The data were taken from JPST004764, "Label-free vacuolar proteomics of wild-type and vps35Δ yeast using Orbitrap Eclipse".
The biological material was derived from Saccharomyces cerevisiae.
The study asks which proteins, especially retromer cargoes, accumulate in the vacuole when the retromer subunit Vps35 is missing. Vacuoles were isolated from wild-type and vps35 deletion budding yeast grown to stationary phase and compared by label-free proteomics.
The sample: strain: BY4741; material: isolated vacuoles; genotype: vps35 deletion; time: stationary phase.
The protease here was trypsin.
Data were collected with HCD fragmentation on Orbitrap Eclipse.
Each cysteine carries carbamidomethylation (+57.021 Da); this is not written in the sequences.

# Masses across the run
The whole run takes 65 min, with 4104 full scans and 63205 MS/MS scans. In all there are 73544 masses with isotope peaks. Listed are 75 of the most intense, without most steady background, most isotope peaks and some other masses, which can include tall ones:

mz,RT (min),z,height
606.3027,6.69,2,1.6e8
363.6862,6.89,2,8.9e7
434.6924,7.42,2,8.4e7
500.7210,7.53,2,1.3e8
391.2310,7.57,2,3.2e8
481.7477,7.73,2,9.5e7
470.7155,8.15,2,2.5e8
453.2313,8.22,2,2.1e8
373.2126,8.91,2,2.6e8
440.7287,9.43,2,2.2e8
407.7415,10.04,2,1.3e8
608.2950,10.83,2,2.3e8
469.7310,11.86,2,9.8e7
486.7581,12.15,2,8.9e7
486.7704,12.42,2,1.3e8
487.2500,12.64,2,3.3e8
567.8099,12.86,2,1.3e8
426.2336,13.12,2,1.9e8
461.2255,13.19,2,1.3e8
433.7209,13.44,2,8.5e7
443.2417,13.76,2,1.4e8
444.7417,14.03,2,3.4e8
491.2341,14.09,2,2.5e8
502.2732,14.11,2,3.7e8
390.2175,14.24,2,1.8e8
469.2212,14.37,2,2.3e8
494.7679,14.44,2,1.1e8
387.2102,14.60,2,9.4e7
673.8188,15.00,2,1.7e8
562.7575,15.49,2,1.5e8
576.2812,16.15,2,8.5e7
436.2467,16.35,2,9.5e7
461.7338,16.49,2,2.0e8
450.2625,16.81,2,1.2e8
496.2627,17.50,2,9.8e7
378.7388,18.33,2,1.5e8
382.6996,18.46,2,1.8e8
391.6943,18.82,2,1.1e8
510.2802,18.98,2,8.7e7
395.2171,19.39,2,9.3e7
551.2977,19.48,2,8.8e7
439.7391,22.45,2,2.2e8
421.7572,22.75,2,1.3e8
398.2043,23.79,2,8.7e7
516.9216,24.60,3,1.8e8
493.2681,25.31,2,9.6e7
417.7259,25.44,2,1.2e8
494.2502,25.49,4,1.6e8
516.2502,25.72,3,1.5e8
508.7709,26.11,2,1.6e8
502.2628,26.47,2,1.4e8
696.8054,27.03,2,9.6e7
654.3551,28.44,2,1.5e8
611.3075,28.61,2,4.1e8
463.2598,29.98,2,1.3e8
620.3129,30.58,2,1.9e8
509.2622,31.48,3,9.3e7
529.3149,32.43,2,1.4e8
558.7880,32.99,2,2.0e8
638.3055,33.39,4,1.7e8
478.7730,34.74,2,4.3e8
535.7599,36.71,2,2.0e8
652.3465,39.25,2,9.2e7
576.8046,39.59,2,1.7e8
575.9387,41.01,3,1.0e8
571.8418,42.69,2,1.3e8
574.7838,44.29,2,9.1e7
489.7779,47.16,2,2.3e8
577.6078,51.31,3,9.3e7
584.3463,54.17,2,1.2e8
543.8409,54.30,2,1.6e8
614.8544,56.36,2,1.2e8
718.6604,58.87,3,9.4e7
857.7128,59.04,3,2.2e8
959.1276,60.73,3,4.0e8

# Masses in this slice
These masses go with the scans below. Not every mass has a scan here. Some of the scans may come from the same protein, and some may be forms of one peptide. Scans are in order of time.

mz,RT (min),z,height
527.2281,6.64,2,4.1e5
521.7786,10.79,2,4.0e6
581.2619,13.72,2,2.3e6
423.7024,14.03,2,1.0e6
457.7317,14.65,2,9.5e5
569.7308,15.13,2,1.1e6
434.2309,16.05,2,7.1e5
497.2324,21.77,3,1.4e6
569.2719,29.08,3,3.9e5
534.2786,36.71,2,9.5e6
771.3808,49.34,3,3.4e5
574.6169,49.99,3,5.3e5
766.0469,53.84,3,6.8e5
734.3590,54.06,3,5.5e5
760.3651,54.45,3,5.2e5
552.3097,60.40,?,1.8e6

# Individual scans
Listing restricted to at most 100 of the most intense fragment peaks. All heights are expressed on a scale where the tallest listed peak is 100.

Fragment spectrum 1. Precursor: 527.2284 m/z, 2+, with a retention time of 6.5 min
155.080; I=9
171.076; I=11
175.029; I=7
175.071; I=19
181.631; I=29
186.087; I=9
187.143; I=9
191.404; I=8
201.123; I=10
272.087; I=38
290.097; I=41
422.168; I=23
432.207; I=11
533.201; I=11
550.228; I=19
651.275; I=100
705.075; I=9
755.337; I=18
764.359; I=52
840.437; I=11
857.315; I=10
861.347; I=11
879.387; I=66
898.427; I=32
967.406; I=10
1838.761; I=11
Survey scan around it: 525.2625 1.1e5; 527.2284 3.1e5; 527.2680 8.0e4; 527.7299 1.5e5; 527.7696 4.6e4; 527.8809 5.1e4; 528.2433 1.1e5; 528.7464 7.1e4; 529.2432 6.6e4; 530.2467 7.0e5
Fragment assignments: y3 at 422.168; y4 at 550.228; y5 at 651.275; y6 at 764.359; y7 at 879.387; b2 at 175.071; b3 at 290.097; y4-NH3 at 533.201; b3-H2O at 272.087
Ranked matches:
  SSDLTQCDK: 99%

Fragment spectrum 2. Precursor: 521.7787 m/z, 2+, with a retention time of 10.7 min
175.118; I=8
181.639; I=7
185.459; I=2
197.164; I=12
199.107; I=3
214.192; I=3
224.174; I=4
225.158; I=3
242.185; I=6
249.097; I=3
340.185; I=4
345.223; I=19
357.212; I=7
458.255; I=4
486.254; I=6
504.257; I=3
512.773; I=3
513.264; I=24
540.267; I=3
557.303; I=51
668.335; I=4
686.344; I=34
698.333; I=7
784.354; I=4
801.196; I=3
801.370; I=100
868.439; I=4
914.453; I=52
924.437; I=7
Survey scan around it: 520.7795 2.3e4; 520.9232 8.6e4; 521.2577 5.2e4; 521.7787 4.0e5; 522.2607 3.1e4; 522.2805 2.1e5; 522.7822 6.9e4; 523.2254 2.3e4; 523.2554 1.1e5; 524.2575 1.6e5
Fragment assignments: y1 at 175.118; y3 at 345.223; y5 at 557.303; y6 at 686.344; y7 at 801.370; y8 at 914.453; b2 at 242.185; b3 at 357.212; b4 at 486.254; b6 at 698.333; b8 at 868.439; y6-H2O at 668.335; b2-H2O at 224.174; b2-NH3 at 225.158; b3-NH3 at 340.185; a2 at 214.192; precursor-H2O 2+ at 512.773; precursor-NH3 2+ at 513.264
Ranked matches:
  KIDEPDAVR: 99%

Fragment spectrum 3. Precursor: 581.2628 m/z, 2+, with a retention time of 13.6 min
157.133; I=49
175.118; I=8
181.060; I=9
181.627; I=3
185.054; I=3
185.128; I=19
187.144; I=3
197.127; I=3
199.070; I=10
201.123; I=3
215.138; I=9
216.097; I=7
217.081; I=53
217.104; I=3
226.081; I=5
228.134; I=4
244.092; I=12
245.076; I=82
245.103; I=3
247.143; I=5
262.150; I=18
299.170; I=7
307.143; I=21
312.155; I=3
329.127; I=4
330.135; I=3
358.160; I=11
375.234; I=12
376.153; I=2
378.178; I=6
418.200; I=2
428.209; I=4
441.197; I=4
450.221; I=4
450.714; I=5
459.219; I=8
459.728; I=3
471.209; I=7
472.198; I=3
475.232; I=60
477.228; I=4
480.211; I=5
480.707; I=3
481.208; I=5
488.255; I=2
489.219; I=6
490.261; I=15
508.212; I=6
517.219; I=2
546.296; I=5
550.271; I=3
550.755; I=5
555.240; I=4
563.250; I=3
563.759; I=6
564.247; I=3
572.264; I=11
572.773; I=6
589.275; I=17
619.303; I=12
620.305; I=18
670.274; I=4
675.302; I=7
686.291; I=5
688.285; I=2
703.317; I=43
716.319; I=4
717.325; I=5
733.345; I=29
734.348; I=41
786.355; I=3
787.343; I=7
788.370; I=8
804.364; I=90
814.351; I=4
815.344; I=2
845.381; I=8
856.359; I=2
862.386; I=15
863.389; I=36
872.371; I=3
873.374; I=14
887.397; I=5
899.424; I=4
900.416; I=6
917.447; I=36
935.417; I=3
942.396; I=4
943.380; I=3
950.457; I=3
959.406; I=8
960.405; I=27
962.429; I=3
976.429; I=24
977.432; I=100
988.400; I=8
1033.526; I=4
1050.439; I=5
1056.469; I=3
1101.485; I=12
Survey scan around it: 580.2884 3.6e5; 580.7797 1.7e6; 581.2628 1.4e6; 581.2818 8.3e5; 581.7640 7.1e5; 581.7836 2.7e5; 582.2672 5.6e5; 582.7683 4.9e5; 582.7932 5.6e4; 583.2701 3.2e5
Fragment assignments: y2 at 307.143; y3 at 378.178; y4 at 475.232; y5 at 589.275; y6 at 703.317; y7 at 804.364; y8 at 917.447; b2 at 245.076; b3 at 358.160; y6-NH3 at 686.291; y7-H2O at 786.355; y7-NH3 at 787.343; y8-NH3 at 900.416; y8-H2O 2+ at 450.221; y8-NH3 2+ at 450.714; b4-H2O at 441.197; b5-H2O at 555.240; a2 at 217.081; internal PAC at 329.127
Ranked matches:
  DELTNNPACK: 99%
Probably mixed in: ALNENEDISR [z=2] - y1 at 175.118; b2 at 185.128; y2 at 262.150; b3 at 299.170; y3 at 375.234; y4 at 490.261; y5 at 619.303; y6 at 733.345; y7 at 862.386; y8 at 976.429

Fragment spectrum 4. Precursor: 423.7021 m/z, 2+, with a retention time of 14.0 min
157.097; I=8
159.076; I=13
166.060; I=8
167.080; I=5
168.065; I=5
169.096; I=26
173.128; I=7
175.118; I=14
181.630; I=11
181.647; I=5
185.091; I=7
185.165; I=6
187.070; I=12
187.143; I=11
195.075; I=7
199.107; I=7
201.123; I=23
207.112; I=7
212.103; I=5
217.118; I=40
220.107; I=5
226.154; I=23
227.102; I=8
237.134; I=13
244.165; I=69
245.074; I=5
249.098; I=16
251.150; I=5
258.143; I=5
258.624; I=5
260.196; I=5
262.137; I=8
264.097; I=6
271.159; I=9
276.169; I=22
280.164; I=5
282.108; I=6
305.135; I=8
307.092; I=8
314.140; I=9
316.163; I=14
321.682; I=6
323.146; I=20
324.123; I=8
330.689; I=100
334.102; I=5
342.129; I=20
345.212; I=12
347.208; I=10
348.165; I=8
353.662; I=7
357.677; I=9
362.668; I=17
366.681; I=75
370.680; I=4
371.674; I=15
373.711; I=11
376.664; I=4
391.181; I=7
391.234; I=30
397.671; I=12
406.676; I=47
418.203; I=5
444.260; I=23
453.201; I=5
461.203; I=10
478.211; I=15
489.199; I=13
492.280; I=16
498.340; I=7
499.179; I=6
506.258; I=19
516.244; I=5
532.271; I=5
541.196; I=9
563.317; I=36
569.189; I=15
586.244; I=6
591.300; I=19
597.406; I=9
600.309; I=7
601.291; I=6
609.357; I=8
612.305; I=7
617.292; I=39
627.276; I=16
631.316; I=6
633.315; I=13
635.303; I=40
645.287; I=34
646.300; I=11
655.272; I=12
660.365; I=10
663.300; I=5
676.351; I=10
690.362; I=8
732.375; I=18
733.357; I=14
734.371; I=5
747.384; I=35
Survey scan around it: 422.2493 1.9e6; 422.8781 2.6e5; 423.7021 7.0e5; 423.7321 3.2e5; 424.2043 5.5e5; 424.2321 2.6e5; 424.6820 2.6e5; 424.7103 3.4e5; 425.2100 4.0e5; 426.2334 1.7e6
Fragment assignments: y2 at 244.165; y3 at 391.234; y4 at 506.258; y5 at 635.303; y6 2+ at 366.681; b2 at 212.103; y2-H2O at 226.154; y5-H2O at 617.292; y6-H2O 2+ at 357.677; b2-NH3 at 195.075; internal PED at 342.129; internal PEDF at 489.199
Ranked matches:
  NPEDFPK: 95%
Probably mixed in: VGVLSEDK [z=2] - b2 at 157.097; y2 at 262.137; y3 at 391.181; y4 at 478.211; y5 at 591.300; y6 at 690.362; y7 at 747.384

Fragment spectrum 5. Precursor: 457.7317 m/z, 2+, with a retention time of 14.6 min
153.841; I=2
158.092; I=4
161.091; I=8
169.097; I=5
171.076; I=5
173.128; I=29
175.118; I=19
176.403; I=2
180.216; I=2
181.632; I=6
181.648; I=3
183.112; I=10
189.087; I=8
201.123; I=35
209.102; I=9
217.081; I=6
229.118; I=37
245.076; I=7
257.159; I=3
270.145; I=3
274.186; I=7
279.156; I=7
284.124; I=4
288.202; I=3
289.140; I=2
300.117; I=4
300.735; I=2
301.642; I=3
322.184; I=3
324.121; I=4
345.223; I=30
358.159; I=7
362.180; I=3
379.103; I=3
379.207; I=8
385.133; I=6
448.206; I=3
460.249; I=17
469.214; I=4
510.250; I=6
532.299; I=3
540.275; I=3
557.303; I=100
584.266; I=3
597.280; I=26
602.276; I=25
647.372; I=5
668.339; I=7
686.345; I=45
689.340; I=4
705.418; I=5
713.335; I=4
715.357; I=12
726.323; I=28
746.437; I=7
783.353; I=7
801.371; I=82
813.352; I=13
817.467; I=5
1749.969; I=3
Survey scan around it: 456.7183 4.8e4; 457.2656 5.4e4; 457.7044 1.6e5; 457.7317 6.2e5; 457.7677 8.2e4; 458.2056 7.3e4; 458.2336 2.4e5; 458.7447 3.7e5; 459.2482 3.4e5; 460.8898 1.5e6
Against scan 2, this peptide measures about 128.09 Da lighter. The peaks in common include that scan's y1, y3, y5, y6 and y7. Moved by the same mass: scan 2's b3 to 229.118 (b2 here), b4 to 358.159 (b3 here).
Fragment assignments: y1 at 175.118; y2 at 274.186; y3 at 345.223; y4 at 460.249; y5 at 557.303; y5 2+ at 279.156; y6 at 686.345; y7 at 801.371; b2 at 229.118; b3 at 358.159; y1-NH3 at 158.092; y2-NH3 at 257.159; y5-NH3 at 540.275; y6-H2O at 668.339; y7-H2O at 783.353; a2 at 201.123; internal DE-CO at 217.081; internal DE at 245.076; internal PDA at 284.124
Ranked matches:
  IDEPDAVR: 99%
Probably mixed in: TSESMGFR [z=2] - b2 at 189.087; y2 at 322.184; y3 at 379.207; y4 at 510.250; y5 at 597.280; y6 at 726.323; y7 at 813.352

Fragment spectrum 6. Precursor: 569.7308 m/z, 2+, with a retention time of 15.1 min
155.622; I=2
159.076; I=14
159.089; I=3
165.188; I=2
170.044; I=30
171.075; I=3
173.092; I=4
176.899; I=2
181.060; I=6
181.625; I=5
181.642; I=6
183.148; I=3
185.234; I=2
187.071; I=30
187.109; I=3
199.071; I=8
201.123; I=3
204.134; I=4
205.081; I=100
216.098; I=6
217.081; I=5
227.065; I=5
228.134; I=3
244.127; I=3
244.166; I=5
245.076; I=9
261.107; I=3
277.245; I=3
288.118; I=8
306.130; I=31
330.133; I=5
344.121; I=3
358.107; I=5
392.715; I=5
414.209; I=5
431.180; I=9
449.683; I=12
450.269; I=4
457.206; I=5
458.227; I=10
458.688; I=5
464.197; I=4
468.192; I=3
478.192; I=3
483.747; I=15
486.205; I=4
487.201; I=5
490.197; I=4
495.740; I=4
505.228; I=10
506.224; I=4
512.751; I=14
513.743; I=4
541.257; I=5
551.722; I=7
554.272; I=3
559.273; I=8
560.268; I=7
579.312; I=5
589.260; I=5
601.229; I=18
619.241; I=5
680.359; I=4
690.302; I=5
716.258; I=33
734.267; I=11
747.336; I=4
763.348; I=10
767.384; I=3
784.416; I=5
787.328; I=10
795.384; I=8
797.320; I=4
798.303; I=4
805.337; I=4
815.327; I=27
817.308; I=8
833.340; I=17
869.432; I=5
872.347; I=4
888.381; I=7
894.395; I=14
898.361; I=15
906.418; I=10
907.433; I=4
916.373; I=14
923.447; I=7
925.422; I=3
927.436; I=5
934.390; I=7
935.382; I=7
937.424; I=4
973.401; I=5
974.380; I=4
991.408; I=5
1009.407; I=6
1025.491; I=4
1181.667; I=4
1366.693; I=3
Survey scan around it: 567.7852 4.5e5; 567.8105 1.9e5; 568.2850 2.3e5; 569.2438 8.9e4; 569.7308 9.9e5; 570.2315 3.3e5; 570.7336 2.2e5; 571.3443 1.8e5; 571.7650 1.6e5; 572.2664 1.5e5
Fragment assignments: y2 at 205.081; y3 at 306.130; y7 at 763.348; y8 at 894.395; y9 at 1009.407; b2 at 245.076; b5 at 619.241; b6 at 734.267; b7 at 833.340; b8 at 934.390; b9 at 991.408; y2-H2O at 187.071; y3-H2O at 288.118; b2-H2O at 227.065; b3-H2O at 358.107; b4-H2O at 486.205; b5-H2O at 601.229; b6-H2O at 716.258; b7-H2O at 815.327; b8-H2O at 916.373; b8-H2O 2+ at 458.688; b9-H2O at 973.401; b9-NH3 at 974.380; b9-H2O 2+ at 487.201; a2 at 217.081; a7 at 805.337; internal TG at 159.076; internal VT at 201.123; internal DDV at 330.133; internal DDVT at 431.180; internal KDDV at 458.227; internal DMKD at 490.197
Ranked matches:
  EDMKDDVTGE: 99%

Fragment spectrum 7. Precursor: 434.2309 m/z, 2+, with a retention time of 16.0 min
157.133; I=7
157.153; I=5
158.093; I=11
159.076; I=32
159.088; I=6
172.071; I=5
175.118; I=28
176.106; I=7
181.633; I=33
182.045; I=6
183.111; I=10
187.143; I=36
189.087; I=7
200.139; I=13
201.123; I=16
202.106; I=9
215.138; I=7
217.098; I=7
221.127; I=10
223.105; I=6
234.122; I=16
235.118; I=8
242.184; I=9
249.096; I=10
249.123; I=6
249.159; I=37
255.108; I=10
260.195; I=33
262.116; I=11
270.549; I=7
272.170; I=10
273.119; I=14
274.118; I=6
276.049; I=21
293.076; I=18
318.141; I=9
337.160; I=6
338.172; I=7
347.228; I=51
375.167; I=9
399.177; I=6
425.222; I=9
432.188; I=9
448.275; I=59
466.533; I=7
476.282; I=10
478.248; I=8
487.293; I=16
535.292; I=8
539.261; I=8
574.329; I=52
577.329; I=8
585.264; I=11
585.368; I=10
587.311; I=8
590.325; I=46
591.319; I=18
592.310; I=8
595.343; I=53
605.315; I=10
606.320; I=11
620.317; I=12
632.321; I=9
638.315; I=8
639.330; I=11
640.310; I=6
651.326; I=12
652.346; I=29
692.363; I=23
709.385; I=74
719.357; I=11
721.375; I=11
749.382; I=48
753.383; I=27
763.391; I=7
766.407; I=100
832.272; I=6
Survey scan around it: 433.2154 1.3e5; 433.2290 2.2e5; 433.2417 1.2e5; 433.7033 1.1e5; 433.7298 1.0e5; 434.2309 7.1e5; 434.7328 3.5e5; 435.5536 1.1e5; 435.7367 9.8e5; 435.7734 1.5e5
Fragment assignments: y2 at 260.195; y3 at 347.228; y4 at 448.275; y5 at 595.343; y6 at 709.385; y7 at 766.407; b2 at 159.076; b3 at 273.119; y2-H2O at 242.184; y5-H2O at 577.329; y6-NH3 at 692.363; y7-NH3 at 749.382; b3-H2O at 255.108; precursor-H2O 2+ at 425.222
Ranked matches:
  TGNFTSLK: 99%

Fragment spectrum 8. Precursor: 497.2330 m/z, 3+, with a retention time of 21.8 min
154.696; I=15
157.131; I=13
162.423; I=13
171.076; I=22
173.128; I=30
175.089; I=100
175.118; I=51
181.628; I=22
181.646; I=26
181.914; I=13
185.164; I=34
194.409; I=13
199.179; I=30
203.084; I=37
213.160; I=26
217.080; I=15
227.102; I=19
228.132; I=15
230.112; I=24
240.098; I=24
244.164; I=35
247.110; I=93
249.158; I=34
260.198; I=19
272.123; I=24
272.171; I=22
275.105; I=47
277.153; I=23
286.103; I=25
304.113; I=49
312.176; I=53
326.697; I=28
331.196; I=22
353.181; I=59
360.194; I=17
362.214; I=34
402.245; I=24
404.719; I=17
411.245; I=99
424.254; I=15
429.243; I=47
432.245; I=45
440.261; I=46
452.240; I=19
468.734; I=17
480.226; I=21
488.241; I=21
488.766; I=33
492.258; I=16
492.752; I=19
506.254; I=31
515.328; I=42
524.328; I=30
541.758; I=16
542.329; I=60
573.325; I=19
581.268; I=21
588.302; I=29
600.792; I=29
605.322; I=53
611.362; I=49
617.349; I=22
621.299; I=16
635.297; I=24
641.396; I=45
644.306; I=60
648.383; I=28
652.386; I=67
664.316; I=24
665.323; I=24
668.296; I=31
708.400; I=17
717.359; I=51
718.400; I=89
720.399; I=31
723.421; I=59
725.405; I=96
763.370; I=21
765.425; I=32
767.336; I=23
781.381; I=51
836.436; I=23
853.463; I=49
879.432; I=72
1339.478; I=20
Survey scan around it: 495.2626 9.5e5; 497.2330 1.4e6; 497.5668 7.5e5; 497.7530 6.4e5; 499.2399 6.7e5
Fragment assignments: y1 at 175.118; y2 at 312.176; y3 at 411.245; y4 at 524.328; y5 at 611.362; y6 at 725.405; y7 at 853.463; y8 2+ at 492.752; y10 2+ at 600.792; y11 2+ at 644.306; b2 at 203.084; y7-NH3 at 836.436; y9-NH3 2+ at 541.758; y11-H2O 2+ at 635.297; a2 at 175.089; internal STD-H2O at 286.103; internal STD at 304.113
Ranked matches:
  AMSTDMQNSIVHR: 99%

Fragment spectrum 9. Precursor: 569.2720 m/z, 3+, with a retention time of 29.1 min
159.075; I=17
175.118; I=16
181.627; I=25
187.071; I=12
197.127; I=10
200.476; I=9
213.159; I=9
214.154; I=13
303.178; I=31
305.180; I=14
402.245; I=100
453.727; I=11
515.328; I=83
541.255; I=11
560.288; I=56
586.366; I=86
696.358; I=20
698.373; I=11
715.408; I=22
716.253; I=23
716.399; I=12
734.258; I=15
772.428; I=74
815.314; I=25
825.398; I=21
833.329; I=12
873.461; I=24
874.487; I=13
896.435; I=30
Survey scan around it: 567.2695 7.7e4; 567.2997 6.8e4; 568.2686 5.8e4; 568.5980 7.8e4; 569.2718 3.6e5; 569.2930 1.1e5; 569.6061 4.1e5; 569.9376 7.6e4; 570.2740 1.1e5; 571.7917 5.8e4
Against scan 6, this peptide measures about 567.35 Da heavier. Shared peaks include scan 6's b6 and b7. Shifted by that mass: that scan's y2 to 772.428 (y7 here).
Fragment assignments: y1 at 175.118; y2 at 303.178; y3 at 402.245; y4 at 515.328; y5 at 586.366; y6 at 715.408; y7 at 772.428; b6 at 734.258; b7 at 833.329; b6-H2O at 716.253; b7-H2O at 815.314; internal TG at 159.075; internal GE at 187.071; internal LV at 213.159
Ranked matches:
  EDMKDDVTGEALVQR: 99%

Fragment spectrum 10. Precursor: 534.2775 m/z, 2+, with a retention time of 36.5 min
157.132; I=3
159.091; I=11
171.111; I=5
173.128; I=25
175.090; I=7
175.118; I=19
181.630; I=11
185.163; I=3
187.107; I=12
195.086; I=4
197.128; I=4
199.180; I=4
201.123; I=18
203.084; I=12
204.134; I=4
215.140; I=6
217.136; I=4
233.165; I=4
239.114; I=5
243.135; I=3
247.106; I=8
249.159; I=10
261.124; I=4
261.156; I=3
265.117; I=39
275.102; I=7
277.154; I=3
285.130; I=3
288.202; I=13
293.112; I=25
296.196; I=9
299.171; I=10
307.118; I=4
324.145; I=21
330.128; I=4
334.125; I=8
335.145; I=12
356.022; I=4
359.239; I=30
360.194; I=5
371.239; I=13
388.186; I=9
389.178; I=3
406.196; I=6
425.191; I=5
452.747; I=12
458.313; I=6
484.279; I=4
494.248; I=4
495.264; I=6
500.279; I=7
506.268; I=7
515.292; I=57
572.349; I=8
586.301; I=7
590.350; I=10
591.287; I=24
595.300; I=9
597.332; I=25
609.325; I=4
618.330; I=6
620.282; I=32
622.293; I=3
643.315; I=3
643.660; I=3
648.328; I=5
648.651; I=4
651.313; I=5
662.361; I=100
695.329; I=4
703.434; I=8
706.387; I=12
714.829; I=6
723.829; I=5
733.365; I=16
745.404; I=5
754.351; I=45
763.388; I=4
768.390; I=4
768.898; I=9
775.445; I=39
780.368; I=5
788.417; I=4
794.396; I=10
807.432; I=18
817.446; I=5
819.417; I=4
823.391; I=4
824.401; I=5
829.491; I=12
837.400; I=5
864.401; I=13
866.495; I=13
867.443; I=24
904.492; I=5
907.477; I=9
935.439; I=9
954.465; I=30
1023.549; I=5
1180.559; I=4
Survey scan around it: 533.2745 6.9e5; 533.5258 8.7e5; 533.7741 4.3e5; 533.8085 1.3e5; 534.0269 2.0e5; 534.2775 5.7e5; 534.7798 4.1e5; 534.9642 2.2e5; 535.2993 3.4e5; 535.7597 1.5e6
Fragment assignments: y1 at 175.118; y3 at 371.239; y5 at 515.292; y6 at 662.361; y7 at 775.445; b2 at 293.112; b3 at 406.196; b2-H2O at 275.102; b3-H2O at 388.186; a2 at 265.117
Ranked matches:
  EYIFGSPVR: 95%
Probably mixed in: YPTSISFPR [z=2] - b2 at 261.124; y4 at 506.268; y6 at 706.387; y7 at 807.432; y8 at 904.492

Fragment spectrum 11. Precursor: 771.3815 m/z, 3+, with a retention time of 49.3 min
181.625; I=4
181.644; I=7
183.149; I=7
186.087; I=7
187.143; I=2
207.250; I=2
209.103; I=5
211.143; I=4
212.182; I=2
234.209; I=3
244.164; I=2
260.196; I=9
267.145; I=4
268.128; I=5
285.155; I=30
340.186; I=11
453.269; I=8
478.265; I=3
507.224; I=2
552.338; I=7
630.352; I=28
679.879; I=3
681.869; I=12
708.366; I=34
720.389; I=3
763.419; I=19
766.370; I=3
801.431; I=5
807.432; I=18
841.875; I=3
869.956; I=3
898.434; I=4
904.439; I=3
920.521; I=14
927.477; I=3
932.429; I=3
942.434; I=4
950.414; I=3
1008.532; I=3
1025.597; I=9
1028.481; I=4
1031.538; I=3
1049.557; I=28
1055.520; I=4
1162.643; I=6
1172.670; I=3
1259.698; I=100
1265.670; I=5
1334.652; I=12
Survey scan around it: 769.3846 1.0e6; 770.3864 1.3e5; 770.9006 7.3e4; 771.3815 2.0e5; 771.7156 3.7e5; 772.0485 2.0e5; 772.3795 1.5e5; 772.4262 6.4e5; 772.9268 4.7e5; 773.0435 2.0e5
Fragment assignments: y2 at 260.196; y8 at 942.434; y9 at 1055.520; y11 at 1265.670; y12 2+ at 681.869; y16 2+ at 869.956; b9 at 950.414
Ranked matches:
  PSEM(ox)LSTTSPPILDHISDDLK: 80%

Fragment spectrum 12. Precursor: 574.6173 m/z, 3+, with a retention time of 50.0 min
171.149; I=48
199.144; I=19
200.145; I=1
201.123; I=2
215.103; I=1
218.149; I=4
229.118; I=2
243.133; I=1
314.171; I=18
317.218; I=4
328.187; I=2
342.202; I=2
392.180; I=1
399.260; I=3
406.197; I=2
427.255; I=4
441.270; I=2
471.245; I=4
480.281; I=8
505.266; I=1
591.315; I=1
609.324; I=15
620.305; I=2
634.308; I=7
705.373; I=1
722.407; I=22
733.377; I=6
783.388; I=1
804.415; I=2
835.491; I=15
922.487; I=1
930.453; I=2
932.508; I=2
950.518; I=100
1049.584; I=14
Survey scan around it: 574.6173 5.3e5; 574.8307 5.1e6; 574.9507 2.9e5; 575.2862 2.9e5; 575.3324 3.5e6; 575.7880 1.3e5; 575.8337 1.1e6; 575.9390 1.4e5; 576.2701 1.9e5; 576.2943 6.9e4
Fragment assignments: y3-NH3 at 392.180
Ranked matches:
  FNQNGLNQFLHDFK: 50%

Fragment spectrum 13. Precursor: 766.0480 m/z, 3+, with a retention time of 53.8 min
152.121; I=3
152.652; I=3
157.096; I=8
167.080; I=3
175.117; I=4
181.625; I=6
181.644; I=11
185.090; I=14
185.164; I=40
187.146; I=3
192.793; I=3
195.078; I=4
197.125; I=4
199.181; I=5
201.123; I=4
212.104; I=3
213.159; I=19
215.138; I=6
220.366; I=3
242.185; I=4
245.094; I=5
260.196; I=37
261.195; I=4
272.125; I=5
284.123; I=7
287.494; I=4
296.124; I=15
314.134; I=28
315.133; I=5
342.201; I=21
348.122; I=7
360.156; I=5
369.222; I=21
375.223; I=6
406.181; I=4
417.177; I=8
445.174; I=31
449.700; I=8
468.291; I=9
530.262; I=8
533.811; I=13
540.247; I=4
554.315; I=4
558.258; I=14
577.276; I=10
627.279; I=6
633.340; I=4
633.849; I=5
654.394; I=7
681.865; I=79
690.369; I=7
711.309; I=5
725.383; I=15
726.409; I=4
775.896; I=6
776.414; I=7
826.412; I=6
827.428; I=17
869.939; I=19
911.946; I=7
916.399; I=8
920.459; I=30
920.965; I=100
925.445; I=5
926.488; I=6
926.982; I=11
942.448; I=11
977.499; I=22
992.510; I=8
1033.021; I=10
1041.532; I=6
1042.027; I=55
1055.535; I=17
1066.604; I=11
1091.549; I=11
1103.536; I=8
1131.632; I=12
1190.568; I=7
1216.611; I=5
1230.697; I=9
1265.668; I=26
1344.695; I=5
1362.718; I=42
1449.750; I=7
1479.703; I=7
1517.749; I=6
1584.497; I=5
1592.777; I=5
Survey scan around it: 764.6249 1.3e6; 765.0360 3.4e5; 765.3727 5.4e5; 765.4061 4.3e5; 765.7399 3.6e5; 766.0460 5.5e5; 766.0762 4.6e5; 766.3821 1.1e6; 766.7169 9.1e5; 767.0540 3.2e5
Fragment assignments: y2 at 260.196; y3 at 375.223; y5 at 577.276; y6 at 690.369; y7 at 827.428; y8 at 942.448; y9 at 1055.535; y11 at 1265.668; y11 2+ at 633.340; y12 at 1362.718; y12 2+ at 681.865; y13 at 1449.750; y13 2+ at 725.383; y14 2+ at 775.896; y16 2+ at 869.939; y17 2+ at 926.488; b2 at 185.090; b3 at 314.134; b4 at 445.174; b5 at 558.258; y2-H2O at 242.185; y12-H2O at 1344.695; b2-H2O at 167.080; b3-H2O at 296.124; b5-H2O at 540.247; b6-H2O at 627.279; b9-H2O at 916.399; a2 at 157.096; a4 at 417.177; a5 at 530.262; internal LS at 201.123; internal ILD at 342.201; internal SEM at 348.122; y17 2+ isotope at 926.982
Ranked matches:
  PSEMLSTTSPPILDHISDDLK: 99%

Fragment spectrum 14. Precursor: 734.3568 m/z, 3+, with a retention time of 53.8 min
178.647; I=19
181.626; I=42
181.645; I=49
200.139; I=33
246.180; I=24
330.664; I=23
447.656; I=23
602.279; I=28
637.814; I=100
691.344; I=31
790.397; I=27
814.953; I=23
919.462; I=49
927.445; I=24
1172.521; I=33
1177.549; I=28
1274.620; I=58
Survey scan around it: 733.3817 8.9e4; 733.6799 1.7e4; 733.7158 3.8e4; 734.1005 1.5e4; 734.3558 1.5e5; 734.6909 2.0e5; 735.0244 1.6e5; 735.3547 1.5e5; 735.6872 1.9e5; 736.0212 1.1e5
Fragment assignments: y2 at 246.180; y11 at 1274.620; y11 2+ at 637.814; b8 at 927.445
Ranked matches:
  QLDELAEQPPDQFTLDDVK: 60%

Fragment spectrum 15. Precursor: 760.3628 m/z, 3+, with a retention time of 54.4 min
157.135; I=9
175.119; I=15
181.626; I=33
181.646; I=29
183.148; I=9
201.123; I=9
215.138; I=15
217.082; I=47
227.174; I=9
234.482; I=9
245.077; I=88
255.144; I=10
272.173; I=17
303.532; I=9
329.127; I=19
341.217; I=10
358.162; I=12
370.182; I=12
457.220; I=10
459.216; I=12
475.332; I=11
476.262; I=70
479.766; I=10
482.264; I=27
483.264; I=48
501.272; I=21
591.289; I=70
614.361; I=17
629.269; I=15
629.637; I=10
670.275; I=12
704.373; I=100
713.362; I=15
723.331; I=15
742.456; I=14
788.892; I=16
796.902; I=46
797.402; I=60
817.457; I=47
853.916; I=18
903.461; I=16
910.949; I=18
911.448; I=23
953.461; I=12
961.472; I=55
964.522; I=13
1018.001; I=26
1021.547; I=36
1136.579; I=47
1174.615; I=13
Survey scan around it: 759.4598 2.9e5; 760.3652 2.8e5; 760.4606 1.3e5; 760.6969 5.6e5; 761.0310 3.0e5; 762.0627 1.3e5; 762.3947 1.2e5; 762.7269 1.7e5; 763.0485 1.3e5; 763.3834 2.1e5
Fragment assignments: y1 at 175.119; y2 at 272.173; y4 at 476.262; y5 at 591.289; y6 at 704.373; y7 at 817.457; y8 at 964.522; y9 at 1021.547; y10 at 1136.579; y14 2+ at 796.902; y15 2+ at 853.916; y16 2+ at 910.949; y17 2+ at 961.472; y18 2+ at 1018.001; b2 at 245.077; b3 at 358.162; b4 at 459.216; y2-NH3 at 255.144; b6-NH3 at 670.275; a2 at 217.082; internal LT at 215.138; internal IL at 227.174; internal PAC at 329.127; internal PACK at 457.220; internal PACKN(deam)G at 629.269; y14 2+ isotope at 797.402; y16 2+ isotope at 911.448
Ranked matches:
  DELTNNPACKN(deam)GFILDGFPR: 99%

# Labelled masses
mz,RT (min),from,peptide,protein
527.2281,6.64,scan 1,SSDLTQCDK,LST4
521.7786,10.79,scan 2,KIDEPDAVR,RRT8
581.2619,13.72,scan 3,DELTNNPACK,ADK1
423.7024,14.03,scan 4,NPEDFPK,TIP20
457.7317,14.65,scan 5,IDEPDAVR,RRT8
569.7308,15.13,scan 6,EDMKDDVTGE,ADK1
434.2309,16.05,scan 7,TGNFTSLK,TIP20
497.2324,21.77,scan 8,AMSTDMQNSIVHR,TIP20
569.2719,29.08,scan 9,EDMKDDVTGEALVQR,ADK1
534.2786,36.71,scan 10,EYIFGSPVR,LST4
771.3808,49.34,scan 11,PSEM(ox)LSTTSPPILDHISDDLK (uncertain),"LST4, if the peptide is right"
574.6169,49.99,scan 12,FNQNGLNQFLHDFK (uncertain),"TIP20, if the peptide is right"
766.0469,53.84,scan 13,PSEMLSTTSPPILDHISDDLK,LST4
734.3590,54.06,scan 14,QLDELAEQPPDQFTLDDVK (uncertain),"TIP20, if the peptide is right"
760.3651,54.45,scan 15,DELTNNPACKN(deam)GFILDGFPR,ADK1
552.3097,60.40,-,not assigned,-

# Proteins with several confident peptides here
- Scans 1, 10 and 13: 3 peptides of Protein LST4 (LST4, P34239). These scans cover residues 60-80 and 161-178 of its 828 residues. Scan 11 may belong here too.
- Scans 2 and 5: 2 peptides of Outer spore wall protein RRT8 (RRT8, Q08219). These scans cover residues 209-217 of its 342 residues.
- Scans 3, 6, 9 and 15: 4 peptides of Adenylate kinase (ADK1, P07170). These scans cover residues 76-95 and 153-167 of its 222 residues.
- Scans 4, 7 and 8: 3 peptides of Protein transport protein TIP20 (TIP20, P33891). These scans cover residues 382-388, 509-521 and 668-675 of its 701 residues. Scans 12 and 14 may belong here too.